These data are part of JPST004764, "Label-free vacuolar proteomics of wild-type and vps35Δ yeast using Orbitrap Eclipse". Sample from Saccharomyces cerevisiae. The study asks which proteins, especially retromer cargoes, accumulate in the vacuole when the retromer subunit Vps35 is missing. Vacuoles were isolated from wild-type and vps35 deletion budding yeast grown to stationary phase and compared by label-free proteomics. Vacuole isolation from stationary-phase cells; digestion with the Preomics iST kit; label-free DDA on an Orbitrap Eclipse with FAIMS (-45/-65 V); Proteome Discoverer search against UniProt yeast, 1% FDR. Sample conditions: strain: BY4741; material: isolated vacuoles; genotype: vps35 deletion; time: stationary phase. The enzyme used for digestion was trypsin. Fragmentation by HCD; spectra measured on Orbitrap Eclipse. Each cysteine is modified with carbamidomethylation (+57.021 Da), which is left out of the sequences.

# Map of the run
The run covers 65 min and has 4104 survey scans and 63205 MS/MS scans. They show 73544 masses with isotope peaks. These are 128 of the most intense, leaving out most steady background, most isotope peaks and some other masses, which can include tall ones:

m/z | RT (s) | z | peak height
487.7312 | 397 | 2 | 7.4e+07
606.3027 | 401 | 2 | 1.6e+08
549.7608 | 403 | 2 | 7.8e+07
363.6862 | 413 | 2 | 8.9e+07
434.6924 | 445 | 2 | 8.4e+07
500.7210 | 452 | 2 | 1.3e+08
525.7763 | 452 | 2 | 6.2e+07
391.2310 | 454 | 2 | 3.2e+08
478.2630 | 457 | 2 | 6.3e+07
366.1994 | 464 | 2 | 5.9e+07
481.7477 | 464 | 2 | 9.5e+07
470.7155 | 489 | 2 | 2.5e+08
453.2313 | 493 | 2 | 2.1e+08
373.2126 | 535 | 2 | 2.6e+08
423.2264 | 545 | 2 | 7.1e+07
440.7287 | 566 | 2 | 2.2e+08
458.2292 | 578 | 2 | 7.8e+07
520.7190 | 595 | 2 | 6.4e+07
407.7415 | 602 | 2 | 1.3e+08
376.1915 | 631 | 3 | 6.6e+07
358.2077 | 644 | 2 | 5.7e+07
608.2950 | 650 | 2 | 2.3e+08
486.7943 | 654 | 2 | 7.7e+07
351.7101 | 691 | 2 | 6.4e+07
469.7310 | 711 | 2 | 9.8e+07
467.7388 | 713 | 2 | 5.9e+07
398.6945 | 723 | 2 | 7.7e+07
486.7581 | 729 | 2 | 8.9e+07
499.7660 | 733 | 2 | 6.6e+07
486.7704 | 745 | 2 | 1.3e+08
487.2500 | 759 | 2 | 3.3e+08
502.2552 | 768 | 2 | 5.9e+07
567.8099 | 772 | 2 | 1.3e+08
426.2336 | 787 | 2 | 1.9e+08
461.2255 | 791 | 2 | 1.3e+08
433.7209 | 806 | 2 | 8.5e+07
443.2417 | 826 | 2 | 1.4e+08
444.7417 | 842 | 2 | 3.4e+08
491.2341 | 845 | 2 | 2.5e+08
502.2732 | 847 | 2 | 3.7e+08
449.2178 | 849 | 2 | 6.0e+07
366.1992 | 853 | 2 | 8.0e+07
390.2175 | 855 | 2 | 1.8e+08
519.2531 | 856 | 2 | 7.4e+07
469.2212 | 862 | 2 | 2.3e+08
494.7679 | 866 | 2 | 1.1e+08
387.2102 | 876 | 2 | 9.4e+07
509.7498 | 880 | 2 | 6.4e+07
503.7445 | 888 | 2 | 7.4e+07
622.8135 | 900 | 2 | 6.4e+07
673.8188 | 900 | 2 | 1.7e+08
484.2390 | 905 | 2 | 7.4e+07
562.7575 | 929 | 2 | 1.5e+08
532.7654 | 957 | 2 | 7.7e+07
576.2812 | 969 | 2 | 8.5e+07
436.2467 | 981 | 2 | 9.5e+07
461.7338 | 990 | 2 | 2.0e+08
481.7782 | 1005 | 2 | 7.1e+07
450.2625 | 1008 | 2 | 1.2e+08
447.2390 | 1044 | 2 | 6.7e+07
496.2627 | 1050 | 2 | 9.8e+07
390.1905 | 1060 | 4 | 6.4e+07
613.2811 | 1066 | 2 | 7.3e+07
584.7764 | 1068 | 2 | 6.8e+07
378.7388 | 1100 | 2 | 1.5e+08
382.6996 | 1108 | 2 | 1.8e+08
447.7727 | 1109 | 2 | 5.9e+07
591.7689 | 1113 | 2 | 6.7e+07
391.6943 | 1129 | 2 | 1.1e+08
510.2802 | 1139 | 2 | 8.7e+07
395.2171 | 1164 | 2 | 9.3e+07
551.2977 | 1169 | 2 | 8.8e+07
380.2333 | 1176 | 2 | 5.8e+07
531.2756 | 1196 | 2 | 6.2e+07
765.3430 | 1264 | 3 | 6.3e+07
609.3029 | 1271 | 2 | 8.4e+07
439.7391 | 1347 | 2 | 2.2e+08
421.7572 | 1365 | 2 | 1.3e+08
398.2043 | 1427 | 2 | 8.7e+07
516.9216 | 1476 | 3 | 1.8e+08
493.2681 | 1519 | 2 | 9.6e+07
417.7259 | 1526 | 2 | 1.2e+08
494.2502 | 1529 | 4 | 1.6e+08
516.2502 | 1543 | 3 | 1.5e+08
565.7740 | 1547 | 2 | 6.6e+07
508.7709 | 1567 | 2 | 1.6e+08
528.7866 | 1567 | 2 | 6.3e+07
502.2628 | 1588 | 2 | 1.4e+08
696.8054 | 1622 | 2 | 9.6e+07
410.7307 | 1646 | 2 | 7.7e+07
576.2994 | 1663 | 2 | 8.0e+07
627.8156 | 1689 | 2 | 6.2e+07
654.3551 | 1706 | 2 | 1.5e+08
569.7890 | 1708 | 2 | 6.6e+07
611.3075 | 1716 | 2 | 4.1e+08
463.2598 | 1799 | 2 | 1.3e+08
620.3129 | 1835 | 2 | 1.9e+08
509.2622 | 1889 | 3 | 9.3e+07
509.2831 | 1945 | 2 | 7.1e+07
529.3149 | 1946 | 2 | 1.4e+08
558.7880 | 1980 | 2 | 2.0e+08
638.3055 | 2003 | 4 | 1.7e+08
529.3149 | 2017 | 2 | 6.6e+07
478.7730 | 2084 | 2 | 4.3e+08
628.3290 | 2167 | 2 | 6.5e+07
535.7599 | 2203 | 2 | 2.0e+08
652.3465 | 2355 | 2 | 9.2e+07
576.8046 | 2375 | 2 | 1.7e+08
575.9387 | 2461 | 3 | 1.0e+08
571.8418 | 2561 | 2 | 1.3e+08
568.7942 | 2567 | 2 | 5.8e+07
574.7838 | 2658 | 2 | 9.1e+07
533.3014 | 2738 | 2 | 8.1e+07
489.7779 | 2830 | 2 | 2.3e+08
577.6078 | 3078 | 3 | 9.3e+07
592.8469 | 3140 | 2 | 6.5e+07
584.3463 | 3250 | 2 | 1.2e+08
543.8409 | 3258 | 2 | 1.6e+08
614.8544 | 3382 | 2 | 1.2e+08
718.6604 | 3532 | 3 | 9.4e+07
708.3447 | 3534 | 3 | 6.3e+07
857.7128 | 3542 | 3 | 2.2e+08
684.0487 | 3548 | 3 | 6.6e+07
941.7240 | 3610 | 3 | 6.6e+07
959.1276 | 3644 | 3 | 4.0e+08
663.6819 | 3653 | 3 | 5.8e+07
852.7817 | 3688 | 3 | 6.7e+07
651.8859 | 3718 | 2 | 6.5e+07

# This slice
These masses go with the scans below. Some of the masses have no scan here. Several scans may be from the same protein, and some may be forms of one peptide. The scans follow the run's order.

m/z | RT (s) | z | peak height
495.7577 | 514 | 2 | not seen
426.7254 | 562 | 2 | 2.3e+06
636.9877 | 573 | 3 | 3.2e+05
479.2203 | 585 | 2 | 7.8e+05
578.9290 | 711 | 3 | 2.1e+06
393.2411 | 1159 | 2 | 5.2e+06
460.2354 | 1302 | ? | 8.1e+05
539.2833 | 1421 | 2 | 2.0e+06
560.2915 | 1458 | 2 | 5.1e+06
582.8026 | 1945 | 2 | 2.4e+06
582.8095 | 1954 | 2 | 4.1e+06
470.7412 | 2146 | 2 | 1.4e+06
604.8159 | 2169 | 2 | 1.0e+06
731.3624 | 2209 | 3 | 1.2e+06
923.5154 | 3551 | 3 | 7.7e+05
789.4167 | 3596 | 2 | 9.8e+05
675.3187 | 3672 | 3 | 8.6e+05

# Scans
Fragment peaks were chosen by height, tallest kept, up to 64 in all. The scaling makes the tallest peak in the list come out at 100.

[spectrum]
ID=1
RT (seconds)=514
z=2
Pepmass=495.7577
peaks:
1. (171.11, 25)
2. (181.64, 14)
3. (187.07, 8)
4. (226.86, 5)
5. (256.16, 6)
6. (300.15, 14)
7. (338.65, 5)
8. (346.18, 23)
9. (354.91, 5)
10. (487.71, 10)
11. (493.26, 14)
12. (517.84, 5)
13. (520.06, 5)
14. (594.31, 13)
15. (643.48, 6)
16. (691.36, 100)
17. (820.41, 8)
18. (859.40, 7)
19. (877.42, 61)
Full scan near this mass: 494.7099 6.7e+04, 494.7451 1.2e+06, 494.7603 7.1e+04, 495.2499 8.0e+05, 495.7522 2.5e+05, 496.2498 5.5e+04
Peak assignments: 171.11 -> b2; 187.07 -> internal GE; 300.15 -> b3; 346.18 -> y7 2+; 493.26 -> y5; 594.31 -> y6; 691.36 -> y7; 820.41 -> y8; 877.42 -> y9
Putative peptide: IGEPTGTSTK
Match probability: 0.99

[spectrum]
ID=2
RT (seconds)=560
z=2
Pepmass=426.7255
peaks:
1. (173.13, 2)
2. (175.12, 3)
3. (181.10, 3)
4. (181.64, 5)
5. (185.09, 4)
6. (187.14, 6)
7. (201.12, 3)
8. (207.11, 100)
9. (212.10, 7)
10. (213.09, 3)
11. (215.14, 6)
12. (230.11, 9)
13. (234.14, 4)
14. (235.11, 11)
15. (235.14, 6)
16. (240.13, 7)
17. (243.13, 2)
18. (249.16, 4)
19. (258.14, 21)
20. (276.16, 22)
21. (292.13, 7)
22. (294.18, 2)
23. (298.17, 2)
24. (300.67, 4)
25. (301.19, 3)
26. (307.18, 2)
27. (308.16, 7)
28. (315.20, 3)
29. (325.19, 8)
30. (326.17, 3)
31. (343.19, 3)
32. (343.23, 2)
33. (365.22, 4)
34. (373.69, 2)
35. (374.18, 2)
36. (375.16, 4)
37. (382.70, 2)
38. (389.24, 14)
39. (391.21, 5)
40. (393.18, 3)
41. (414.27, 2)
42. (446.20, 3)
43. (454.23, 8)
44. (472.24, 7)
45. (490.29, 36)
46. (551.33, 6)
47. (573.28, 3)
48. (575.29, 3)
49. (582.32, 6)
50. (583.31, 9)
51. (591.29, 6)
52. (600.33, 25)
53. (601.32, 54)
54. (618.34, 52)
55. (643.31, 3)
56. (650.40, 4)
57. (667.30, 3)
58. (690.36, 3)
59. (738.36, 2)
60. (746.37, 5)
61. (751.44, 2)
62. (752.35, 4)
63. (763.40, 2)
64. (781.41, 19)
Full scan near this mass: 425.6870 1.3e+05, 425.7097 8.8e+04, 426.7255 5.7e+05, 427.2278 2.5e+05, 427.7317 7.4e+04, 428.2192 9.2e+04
Peak assignments: 187.14 -> internal TI-CO; 207.11 -> a2; 212.10 -> internal QT-H2O; 215.14 -> internal TI; 230.11 -> internal QT; 235.11 -> b2; 243.13 -> internal IE; 258.14 -> y2-H2O; 276.16 -> y2; 292.13 -> internal YQ; 300.67 -> y5-H2O 2+; 325.19 -> internal QTI-H2O; 343.19 -> internal QTI; 382.70 -> y6-NH3 2+; 389.24 -> y3; 391.21 -> y6 2+; 393.18 -> internal YQT; 446.20 -> b4-H2O; 472.24 -> internal QTIE; 490.29 -> y4; 600.33 -> y5-H2O; 601.32 -> y5-NH3; 618.34 -> y5; 763.40 -> y6-H2O; 781.41 -> y6
Putative peptide: AYQTIEK
Match probability: 0.99

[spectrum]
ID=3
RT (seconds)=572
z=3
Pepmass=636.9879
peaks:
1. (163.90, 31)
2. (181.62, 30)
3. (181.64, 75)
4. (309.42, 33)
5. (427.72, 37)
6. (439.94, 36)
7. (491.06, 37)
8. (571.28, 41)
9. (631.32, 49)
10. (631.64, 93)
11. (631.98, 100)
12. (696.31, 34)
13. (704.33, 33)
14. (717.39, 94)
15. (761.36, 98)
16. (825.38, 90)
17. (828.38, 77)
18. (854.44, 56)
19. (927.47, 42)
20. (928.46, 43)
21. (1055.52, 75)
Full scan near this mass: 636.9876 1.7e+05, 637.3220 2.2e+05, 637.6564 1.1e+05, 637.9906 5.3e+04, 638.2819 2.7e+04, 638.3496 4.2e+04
Peak assignments: 571.28 -> b5; 631.32 -> precursor-NH3 3+; 704.33 -> b12 2+; 717.39 -> y6; 761.36 -> b13 2+; 825.38 -> b14 2+; 828.38 -> b7; 854.44 -> y7; 1055.52 -> b9
Putative peptide: VREGEEQVQHSQNQLK
Match probability: 0.90

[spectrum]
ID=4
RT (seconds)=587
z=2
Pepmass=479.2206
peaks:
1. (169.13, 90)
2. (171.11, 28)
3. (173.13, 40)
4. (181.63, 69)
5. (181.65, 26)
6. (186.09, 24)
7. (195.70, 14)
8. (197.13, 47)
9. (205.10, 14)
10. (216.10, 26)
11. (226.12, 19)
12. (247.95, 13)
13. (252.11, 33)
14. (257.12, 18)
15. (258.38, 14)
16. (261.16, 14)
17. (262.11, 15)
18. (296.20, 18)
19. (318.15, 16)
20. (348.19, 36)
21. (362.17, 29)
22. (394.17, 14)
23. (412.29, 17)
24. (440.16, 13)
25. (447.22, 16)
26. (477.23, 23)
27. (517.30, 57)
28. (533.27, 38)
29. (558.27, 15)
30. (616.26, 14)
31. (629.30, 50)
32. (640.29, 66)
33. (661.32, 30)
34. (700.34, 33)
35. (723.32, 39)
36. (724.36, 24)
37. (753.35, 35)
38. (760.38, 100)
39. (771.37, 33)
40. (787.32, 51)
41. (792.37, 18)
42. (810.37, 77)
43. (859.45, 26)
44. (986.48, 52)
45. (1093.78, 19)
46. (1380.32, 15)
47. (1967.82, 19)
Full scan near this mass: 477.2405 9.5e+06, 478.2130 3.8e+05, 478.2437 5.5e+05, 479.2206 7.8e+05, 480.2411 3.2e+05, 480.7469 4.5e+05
Peak assignments: 171.11 -> b2; 261.16 -> y2; 318.15 -> b3; 348.19 -> y3; 362.17 -> y6-CH4SO 2+; 394.17 -> y6 2+; 447.22 -> precursor-CH4SO 2+; 477.23 -> y4; 640.29 -> y5; 787.32 -> y6
Putative peptide: GLM[Oxidation]YESNK
Match probability: 0.99

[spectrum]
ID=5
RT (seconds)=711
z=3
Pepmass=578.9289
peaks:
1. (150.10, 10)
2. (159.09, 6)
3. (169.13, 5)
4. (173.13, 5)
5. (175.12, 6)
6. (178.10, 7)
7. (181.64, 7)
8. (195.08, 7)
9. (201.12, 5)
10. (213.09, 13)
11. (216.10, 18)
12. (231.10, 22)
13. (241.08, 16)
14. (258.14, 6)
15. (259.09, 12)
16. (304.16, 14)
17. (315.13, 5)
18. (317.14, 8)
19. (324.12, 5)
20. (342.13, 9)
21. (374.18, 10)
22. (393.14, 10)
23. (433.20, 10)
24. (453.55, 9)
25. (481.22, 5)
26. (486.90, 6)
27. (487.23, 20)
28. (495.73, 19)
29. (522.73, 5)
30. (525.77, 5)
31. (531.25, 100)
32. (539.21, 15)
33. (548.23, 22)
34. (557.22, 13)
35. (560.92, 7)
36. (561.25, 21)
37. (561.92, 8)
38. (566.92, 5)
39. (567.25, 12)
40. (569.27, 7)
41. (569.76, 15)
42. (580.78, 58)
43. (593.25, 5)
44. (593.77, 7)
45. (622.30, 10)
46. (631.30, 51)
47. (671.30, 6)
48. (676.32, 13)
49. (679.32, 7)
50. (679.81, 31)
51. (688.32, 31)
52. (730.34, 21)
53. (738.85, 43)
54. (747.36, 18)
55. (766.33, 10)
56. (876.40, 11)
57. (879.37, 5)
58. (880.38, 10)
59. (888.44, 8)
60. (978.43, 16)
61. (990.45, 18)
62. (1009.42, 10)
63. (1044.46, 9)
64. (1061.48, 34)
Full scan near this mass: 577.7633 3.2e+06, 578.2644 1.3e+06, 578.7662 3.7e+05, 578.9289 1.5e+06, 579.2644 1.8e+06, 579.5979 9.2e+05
Peak assignments: 173.13 -> internal TV-CO; 175.12 -> y1; 201.12 -> internal TV; 216.10 -> internal TN; 231.10 -> a2; 241.08 -> b2-H2O; 259.09 -> b2; 304.16 -> y2; 315.13 -> internal ANE; 317.14 -> internal TNT; 342.13 -> b3-H2O; 374.18 -> y6 2+; 433.20 -> y3; 495.73 -> y8 2+; 522.73 -> y9-NH3 2+; 531.25 -> y9 2+; 548.23 -> y4; 557.22 -> b5-H2O; 580.78 -> y10 2+; 622.30 -> y11-H2O 2+; 631.30 -> y11 2+; 676.32 -> y5; 679.32 -> y12-H2O 2+; 679.81 -> y12-NH3 2+; 688.32 -> y12 2+; 730.34 -> y6-NH3; 738.85 -> y13 2+; 747.36 -> y6; 876.40 -> y7; 990.45 -> y8; 1044.46 -> y9-NH3; 1061.48 -> y9
Putative peptide: EETNTVANEAKDEER
Match probability: 0.99

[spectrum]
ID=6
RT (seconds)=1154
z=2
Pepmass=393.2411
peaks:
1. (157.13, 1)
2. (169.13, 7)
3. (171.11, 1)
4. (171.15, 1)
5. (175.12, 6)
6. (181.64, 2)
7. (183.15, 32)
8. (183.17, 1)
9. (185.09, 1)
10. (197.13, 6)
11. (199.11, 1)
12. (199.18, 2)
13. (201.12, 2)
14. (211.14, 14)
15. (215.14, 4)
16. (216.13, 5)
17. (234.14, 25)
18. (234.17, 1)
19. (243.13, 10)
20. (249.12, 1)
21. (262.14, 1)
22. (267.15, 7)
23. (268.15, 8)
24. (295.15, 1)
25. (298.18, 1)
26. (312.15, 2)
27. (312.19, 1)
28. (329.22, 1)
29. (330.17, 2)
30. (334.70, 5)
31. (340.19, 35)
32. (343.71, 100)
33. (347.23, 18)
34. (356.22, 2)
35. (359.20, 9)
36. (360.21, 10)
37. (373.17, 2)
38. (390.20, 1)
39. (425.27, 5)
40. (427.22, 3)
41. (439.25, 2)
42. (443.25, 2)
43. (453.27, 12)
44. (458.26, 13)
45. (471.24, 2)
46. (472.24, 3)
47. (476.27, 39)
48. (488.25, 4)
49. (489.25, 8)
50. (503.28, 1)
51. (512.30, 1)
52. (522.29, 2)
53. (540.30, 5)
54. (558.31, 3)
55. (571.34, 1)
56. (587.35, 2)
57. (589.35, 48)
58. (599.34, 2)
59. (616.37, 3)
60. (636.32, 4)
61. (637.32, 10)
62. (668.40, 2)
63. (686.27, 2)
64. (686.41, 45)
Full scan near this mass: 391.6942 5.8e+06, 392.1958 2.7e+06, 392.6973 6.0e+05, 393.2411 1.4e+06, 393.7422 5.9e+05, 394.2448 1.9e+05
Peak assignments: 169.13 -> a2; 183.15 -> internal PI-CO; 197.13 -> b2; 201.12 -> internal IS; 211.14 -> internal PI; 215.14 -> internal IE-CO; 216.13 -> y2-H2O; 234.14 -> y2; 243.13 -> internal IE; 312.15 -> internal EIS-H2O; 329.22 -> y3-H2O; 330.17 -> internal EIS; 334.70 -> y6-H2O 2+; 340.19 -> internal PIE; 343.71 -> y6 2+; 347.23 -> y3; 356.22 -> internal IEI; 439.25 -> b4; 443.25 -> internal IEIS; 453.27 -> internal PIEI; 458.26 -> y4-H2O; 476.27 -> y4; 540.30 -> internal PIEIS; 571.34 -> y5-H2O; 589.35 -> y5; 668.40 -> y6-H2O; 686.41 -> y6
Putative peptide: VPIEISK
Match probability: 0.99

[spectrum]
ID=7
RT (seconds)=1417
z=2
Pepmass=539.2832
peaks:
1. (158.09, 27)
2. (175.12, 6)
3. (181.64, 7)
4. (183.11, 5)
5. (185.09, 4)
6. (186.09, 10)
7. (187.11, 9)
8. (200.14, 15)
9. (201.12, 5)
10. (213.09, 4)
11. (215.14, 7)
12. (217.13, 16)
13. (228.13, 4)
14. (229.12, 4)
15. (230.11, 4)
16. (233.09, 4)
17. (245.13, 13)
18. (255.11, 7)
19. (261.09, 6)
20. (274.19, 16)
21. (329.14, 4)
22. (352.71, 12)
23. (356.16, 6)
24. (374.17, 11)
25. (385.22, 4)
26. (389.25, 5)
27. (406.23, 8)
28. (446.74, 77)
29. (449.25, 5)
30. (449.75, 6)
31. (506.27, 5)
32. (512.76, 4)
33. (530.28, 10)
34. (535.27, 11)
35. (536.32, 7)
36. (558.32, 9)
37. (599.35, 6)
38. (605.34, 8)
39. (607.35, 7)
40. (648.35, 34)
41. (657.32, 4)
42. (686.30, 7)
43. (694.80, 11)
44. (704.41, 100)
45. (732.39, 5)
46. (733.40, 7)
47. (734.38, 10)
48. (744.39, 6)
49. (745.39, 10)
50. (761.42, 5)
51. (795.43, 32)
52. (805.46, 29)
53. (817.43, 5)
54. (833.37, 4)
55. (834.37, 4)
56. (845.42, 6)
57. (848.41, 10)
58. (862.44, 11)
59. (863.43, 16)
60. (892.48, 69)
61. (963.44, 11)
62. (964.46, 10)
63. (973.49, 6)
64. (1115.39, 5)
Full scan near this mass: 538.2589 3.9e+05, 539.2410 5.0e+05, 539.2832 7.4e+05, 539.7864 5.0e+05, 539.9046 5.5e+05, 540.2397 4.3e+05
Peak assignments: 158.09 -> y1-NH3; 175.12 -> y1; 255.11 -> b3-H2O; 352.71 -> y6 2+; 356.16 -> b4-H2O; 374.17 -> b4; 389.25 -> y3; 530.28 -> precursor-H2O 2+; 536.32 -> y4; 607.35 -> y5; 704.41 -> y6; 805.46 -> y7
Putative peptide: GSQTPAFITR
Match probability: 0.85
Next best: something unlisted, 0.15

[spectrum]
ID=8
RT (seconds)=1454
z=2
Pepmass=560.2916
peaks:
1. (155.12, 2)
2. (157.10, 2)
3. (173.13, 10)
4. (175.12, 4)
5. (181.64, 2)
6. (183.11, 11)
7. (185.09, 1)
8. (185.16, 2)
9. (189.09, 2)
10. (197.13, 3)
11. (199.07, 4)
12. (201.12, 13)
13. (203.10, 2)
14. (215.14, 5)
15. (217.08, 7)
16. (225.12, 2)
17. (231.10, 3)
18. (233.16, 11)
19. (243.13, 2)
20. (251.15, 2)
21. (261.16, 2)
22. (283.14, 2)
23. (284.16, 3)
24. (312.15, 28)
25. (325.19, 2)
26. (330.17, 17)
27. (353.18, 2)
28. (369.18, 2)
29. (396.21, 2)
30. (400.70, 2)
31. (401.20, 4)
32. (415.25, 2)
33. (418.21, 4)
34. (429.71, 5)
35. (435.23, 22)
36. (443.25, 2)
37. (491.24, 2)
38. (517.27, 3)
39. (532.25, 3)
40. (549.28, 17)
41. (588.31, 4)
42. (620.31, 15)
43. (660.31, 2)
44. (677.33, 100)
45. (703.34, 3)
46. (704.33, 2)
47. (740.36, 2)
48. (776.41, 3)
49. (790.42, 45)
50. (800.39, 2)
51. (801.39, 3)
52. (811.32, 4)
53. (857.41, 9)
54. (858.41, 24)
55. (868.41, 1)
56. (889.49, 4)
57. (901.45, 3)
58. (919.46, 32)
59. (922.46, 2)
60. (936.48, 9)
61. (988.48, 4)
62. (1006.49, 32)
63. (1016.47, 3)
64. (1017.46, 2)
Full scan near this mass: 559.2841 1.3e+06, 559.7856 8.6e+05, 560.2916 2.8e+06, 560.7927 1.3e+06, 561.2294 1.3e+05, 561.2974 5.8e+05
Peak assignments: 173.13 -> a2; 175.12 -> y1; 183.11 -> b2-H2O; 189.09 -> internal SE-CO; 199.07 -> internal SE-H2O; 201.12 -> b2; 215.14 -> internal EL-CO; 217.08 -> internal SE; 225.12 -> internal EL-H2O; 243.13 -> internal EL; 312.15 -> b3-H2O; 330.17 -> b3; 415.25 -> a4; 418.21 -> y3-NH3; 435.23 -> y3; 443.25 -> b4; 532.25 -> y4-NH3; 549.28 -> y4; 620.31 -> y5; 660.31 -> y6-NH3; 677.33 -> y6; 790.42 -> y7; 901.45 -> y8-H2O; 919.46 -> y8; 988.48 -> y9-H2O; 1006.49 -> y9
Putative peptide: LSELGANPYR
Match probability: 0.99

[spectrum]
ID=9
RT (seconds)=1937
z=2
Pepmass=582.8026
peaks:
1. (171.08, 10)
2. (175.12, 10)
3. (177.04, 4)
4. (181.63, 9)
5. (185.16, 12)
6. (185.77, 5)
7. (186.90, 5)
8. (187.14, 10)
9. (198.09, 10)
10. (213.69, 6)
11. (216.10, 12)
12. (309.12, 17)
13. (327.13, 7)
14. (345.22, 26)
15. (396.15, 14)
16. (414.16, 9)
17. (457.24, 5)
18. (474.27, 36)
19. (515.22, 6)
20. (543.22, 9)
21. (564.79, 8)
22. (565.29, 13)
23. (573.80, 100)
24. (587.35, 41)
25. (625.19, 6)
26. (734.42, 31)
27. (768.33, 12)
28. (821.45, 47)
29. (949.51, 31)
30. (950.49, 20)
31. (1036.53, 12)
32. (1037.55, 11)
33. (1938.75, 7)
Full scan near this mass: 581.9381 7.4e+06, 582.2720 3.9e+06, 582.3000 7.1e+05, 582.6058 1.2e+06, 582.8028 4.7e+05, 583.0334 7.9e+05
Peak assignments: 175.12 -> y1; 198.09 -> b2-H2O; 216.10 -> b2; 327.13 -> b3-NH3; 345.22 -> y3; 414.16 -> b4-NH3; 474.27 -> y4; 573.80 -> precursor-H2O 2+; 587.35 -> y5; 734.42 -> y6; 821.45 -> y7; 949.51 -> y8; 1036.53 -> y9
Putative peptide: QSQSFIEGLR
Match probability: 0.99

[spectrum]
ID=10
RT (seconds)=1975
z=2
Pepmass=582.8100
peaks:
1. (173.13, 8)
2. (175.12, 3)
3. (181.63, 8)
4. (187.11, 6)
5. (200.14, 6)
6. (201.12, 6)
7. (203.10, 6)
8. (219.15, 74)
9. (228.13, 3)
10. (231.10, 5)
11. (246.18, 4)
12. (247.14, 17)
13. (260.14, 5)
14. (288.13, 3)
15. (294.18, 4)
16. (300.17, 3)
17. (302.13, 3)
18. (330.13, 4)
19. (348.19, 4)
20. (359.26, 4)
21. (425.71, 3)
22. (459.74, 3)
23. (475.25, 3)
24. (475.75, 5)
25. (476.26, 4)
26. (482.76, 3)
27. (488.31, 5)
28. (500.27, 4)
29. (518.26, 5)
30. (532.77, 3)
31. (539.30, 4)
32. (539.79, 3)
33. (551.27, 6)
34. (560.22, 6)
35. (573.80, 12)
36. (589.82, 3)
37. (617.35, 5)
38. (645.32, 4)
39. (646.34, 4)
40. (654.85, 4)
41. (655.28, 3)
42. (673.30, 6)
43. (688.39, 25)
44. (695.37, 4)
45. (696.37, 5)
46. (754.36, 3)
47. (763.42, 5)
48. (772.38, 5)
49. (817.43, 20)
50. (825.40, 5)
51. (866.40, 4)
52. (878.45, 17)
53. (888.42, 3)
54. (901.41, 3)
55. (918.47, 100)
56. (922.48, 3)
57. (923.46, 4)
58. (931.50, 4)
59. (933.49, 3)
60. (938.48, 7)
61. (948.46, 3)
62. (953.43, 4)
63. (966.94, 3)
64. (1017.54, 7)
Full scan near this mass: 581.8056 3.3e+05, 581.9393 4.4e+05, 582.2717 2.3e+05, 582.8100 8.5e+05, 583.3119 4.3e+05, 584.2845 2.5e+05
Peak assignments: 173.13 -> internal VT-CO; 201.12 -> internal VT; 203.10 -> internal TE-CO; 219.15 -> a2; 231.10 -> internal TE; 246.18 -> y2; 247.14 -> b2; 300.17 -> y5-H2O 2+; 302.13 -> internal TEA; 330.13 -> internal EAE; 348.19 -> b3; 359.26 -> y3; 459.74 -> y8 2+; 488.31 -> y4; 500.27 -> y9-H2O 2+; 573.80 -> precursor-H2O 2+; 617.35 -> y5; 688.39 -> y6; 817.43 -> y7; 918.47 -> y8; 1017.54 -> y9
Putative peptide: FVTEAEEIVK
Match probability: 0.99

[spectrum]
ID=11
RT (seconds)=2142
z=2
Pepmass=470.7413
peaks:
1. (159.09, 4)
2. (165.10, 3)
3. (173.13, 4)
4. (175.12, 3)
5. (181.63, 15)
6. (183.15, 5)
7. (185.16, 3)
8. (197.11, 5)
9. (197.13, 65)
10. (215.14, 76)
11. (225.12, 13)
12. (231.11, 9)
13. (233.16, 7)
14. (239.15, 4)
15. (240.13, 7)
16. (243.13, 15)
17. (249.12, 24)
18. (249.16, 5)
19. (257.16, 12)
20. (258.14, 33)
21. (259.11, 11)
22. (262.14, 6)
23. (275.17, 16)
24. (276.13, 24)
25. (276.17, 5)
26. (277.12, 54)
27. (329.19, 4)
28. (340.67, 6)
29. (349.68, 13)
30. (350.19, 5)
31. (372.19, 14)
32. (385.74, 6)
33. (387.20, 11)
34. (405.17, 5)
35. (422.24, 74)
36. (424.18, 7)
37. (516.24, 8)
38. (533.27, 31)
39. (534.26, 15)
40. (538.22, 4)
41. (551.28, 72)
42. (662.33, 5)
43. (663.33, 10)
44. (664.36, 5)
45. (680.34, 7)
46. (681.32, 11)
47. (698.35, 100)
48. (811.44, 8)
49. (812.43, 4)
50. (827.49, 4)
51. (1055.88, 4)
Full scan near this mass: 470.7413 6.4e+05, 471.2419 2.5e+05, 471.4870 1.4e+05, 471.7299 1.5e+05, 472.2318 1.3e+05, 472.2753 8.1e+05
Peak assignments: 215.14 -> a2; 225.12 -> b2-H2O; 243.13 -> b2; 249.12 -> internal FE-CO; 257.16 -> y2-H2O; 258.14 -> y2-NH3; 259.11 -> internal FE-H2O; 275.17 -> y2; 276.13 -> internal FQ; 277.12 -> internal FE; 340.67 -> y5-H2O 2+; 349.68 -> y5 2+; 372.19 -> b3-H2O; 422.24 -> y3; 424.18 -> internal FEF; 533.27 -> y4-H2O; 534.26 -> y4-NH3; 551.28 -> y4; 680.34 -> y5-H2O; 681.32 -> y5-NH3; 698.35 -> y5; 811.44 -> y6
Putative peptide: ELFEFQK
Match probability: 0.99

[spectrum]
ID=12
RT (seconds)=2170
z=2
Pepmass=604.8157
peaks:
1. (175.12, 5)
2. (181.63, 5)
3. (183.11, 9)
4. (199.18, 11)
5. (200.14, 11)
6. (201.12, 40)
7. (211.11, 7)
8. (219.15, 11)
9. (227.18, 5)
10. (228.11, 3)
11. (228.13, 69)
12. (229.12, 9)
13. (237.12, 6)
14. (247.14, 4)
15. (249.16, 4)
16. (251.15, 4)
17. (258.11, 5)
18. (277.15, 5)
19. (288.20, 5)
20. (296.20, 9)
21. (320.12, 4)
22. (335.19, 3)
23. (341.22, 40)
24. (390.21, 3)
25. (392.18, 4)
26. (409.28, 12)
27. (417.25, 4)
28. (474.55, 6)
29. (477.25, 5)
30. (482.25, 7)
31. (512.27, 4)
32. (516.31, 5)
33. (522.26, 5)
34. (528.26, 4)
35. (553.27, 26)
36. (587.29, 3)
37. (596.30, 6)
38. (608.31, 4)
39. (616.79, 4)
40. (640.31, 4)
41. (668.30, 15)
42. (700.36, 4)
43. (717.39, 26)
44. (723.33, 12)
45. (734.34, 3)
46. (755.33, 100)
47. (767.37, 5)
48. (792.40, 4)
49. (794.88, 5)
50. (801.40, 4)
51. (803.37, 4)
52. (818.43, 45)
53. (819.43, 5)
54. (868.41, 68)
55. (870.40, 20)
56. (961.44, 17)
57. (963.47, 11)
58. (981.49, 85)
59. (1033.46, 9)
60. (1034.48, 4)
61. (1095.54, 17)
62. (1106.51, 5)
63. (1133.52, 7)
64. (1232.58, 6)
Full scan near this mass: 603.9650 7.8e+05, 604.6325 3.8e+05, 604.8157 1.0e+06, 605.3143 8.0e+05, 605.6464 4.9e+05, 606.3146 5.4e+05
Peak assignments: 175.12 -> y1; 183.11 -> internal LS-H2O; 199.18 -> internal LL-CO; 200.14 -> a2; 201.12 -> internal LS; 211.11 -> b2-NH3; 227.18 -> internal LL; 228.13 -> b2; 341.22 -> b3; 390.21 -> y3; 482.25 -> y8-H2O 2+; 553.27 -> y4; 596.30 -> precursor-NH3 2+; 668.30 -> y5; 755.33 -> y6; 819.43 -> b7; 868.41 -> y7; 981.49 -> y8; 1095.54 -> y9
Putative peptide: INLLSDYQSR
Match probability: 0.99

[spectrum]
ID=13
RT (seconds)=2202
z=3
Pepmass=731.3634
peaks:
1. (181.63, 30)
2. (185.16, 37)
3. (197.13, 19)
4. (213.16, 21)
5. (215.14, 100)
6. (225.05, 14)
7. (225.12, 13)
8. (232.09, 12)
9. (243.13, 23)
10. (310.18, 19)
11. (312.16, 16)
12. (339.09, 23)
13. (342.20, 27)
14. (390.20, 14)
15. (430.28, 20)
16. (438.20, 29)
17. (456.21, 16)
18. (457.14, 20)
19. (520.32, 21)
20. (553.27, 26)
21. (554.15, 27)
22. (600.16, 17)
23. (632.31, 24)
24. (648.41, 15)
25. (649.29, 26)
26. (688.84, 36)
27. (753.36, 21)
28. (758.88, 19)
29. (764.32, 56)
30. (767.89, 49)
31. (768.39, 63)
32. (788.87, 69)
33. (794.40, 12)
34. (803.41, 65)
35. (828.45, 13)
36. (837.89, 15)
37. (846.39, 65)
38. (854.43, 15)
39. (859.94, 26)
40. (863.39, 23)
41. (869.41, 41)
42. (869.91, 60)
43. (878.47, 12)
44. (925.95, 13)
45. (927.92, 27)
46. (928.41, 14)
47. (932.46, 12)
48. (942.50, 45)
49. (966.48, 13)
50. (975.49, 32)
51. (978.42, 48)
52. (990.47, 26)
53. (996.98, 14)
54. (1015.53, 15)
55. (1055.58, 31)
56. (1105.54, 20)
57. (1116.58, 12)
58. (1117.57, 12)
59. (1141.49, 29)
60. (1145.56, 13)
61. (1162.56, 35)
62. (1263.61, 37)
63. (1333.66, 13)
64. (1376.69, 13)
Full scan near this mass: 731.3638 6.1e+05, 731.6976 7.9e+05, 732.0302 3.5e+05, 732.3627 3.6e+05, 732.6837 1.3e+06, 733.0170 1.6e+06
Peak assignments: 215.14 -> a2; 225.12 -> b2-H2O; 232.09 -> internal SGS; 243.13 -> b2; 312.16 -> b3-H2O; 390.20 -> y3; 456.21 -> b5-H2O; 553.27 -> y4; 632.31 -> y12 2+; 688.84 -> y13 2+; 758.88 -> y15-H2O 2+; 767.89 -> y15 2+; 768.39 -> y15 2+ isotope; 794.40 -> y16-H2O 2+; 803.41 -> y16 2+; 854.43 -> y7; 859.94 -> y17 2+; 966.48 -> y20-H2O 2+; 975.49 -> y20 2+; 1105.54 -> y10; 1162.56 -> y11; 1263.61 -> y12; 1376.69 -> y13
Putative peptide: EISGSLAGTLTGGGHSTIYNEK
Match probability: 0.99

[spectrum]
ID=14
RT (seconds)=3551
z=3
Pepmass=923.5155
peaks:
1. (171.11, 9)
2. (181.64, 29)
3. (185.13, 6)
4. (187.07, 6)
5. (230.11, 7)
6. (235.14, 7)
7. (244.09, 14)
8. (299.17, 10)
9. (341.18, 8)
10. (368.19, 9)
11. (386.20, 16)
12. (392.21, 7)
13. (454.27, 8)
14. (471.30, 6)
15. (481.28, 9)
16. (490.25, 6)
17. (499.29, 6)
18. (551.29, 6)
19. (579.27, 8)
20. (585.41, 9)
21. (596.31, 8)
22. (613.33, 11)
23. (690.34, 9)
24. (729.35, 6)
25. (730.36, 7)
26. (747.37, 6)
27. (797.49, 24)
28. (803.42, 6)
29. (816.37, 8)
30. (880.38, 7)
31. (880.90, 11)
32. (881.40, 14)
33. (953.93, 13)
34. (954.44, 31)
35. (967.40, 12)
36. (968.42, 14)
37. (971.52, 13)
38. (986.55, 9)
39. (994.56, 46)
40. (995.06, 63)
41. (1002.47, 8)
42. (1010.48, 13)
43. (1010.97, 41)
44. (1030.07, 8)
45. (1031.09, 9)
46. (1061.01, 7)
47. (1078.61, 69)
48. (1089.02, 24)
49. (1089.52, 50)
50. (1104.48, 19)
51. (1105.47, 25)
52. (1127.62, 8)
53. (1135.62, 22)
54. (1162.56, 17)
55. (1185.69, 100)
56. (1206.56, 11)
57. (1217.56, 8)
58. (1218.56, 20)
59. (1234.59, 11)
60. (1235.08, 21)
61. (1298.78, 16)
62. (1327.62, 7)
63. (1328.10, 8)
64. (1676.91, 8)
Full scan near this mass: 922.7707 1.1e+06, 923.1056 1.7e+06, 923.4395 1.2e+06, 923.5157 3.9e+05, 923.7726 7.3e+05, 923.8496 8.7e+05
Peak assignments: 185.13 -> b2; 299.17 -> b3; 341.18 -> internal KPD; 368.19 -> b4-H2O; 386.20 -> b4; 481.28 -> b5-H2O; 499.29 -> b5; 585.41 -> y5; 596.31 -> b6-NH3; 613.33 -> b6; 797.49 -> y7; 994.56 -> y17 2+; 995.06 -> y17 2+ isotope; 1030.07 -> y18 2+; 1078.61 -> y19 2+; 1135.62 -> y20 2+; 1185.69 -> y10; 1298.78 -> y11; 1676.91 -> y14
Putative peptide: LANSLNPAPLTNTYIPYKPDAILIR
Match probability: 0.99

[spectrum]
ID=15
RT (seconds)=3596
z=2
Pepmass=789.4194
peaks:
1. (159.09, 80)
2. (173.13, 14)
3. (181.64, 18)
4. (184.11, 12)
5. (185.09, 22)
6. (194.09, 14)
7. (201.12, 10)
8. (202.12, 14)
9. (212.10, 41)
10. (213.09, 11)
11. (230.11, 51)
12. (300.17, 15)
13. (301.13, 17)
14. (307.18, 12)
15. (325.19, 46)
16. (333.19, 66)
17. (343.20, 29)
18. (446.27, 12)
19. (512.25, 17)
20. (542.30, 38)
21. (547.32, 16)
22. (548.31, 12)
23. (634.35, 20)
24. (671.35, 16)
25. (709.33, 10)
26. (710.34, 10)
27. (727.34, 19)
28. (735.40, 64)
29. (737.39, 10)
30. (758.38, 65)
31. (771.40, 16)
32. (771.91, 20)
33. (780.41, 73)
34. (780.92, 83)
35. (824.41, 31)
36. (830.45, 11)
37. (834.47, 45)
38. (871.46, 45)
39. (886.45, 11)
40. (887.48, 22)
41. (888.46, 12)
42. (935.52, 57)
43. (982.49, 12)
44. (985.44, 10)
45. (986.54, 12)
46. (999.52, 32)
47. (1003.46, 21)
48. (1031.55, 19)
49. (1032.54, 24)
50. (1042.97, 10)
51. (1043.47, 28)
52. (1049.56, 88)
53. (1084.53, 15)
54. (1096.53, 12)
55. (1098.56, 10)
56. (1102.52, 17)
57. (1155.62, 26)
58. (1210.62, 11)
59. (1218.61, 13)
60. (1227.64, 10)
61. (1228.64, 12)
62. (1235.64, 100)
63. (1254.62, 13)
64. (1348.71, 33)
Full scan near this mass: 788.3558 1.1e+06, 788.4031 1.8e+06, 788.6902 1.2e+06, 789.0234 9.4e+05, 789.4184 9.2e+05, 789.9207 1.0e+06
Peak assignments: 159.09 -> imm W; 173.13 -> internal TV-CO; 201.12 -> internal TV; 202.12 -> a2; 212.10 -> b2-H2O; 213.09 -> b2-NH3; 230.11 -> b2; 300.17 -> internal IW; 301.13 -> internal WN; 325.19 -> b3-H2O; 333.19 -> y2; 343.20 -> b3; 446.27 -> y3; 512.25 -> b4-NH3; 547.32 -> y4; 634.35 -> y5; 727.34 -> b6-NH3; 735.40 -> y6; 780.41 -> precursor-H2O 2+; 780.92 -> precursor-H2O 2+ isotope; 834.47 -> y7; 935.52 -> y8; 1031.55 -> y9-H2O; 1049.56 -> y9; 1218.61 -> y10-NH3; 1227.64 -> b11-H2O; 1228.64 -> b11-H2O isotope; 1235.64 -> y10; 1348.71 -> y11
Putative peptide: QTIWNTVTSTIWK
Match probability: 0.99

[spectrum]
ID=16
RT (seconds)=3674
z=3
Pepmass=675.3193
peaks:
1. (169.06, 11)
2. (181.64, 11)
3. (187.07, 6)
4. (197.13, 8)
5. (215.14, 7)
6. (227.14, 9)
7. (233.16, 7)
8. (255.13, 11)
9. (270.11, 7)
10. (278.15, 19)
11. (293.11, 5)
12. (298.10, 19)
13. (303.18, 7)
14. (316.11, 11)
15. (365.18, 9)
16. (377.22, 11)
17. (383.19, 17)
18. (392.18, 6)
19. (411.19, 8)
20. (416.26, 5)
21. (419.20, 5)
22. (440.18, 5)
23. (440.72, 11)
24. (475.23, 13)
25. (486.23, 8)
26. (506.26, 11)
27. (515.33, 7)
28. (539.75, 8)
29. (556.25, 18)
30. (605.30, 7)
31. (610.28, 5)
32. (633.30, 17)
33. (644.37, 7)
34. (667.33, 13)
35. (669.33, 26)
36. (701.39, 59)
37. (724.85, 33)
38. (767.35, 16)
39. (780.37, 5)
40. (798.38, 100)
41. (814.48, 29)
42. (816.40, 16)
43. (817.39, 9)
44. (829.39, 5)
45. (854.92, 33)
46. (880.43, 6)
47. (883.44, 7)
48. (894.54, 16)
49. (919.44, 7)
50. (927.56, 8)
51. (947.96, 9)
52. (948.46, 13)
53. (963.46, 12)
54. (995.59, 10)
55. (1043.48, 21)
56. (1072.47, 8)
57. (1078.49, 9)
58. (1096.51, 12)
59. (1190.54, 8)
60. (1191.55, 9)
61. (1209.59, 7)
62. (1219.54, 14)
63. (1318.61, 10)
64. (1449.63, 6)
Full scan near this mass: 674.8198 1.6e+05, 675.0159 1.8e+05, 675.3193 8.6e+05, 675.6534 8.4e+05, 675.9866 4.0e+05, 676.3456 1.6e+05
Peak assignments: 169.06 -> b2-H2O; 187.07 -> b2; 278.15 -> y2; 293.11 -> internal YE; 298.10 -> b3-H2O; 316.11 -> b3; 377.22 -> y3; 392.18 -> internal YEV; 411.19 -> b4-H2O; 419.20 -> internal FDR; 440.18 -> internal FYE; 486.23 -> internal DRVD; 506.26 -> y4; 539.75 -> y8 2+; 667.33 -> y10 2+; 669.33 -> y5; 724.85 -> y11 2+; 798.38 -> y12 2+; 816.40 -> y6; 829.39 -> b7-H2O; 854.92 -> y13 2+; 919.44 -> y14 2+; 947.96 -> y15 2+; 948.46 -> y15 2+ isotope; 963.46 -> y7; 1043.48 -> b9-H2O; 1078.49 -> y8; 1190.54 -> b10-H2O; 1191.55 -> b10-H2O isotope
Putative peptide: EGEIFDRVDFFYEVMK
Match probability: 0.99

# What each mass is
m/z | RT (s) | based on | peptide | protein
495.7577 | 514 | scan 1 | IGEPTGTSTK | YML020W
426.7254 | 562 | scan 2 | AYQTIEK | YML020W
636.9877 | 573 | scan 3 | VREGEEQVQHSQNQLK | YML020W
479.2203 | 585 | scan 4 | GLM[Oxidation]YESNK | YML020W
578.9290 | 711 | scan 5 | EETNTVANEAKDEER | YML020W
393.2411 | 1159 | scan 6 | VPIEISK | YML020W
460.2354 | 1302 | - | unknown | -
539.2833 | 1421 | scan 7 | GSQTPAFITR | YML020W
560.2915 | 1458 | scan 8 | LSELGANPYR | YML020W
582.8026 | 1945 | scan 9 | QSQSFIEGLR | YML020W
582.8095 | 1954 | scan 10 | FVTEAEEIVK | YML020W
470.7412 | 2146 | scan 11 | ELFEFQK | YML020W
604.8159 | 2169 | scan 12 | INLLSDYQSR | YML020W
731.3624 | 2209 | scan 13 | EISGSLAGTLTGGGHSTIYNEK | YML020W
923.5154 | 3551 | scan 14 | LANSLNPAPLTNTYIPYKPDAILIR | YML020W
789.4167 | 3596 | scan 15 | QTIWNTVTSTIWK | YML020W
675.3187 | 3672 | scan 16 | EGEIFDRVDFFYEVMK | YML020W

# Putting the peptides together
- Scans 1, 2, 3, 4, 5, 6, 7, 8, 9, 10, 11, 12, 13, 14, 15 and 16: 16 peptides of Uncharacterized protein YML020W (YML020W, Q03722). These scans cover residues 152-176, 208-220, 234-264, 281-290, 312-331, 339-345, 351-366, 448-454, 459-465, 470-479, 523-532, 553-574, 603-612 and 619-626 of its 664 residues.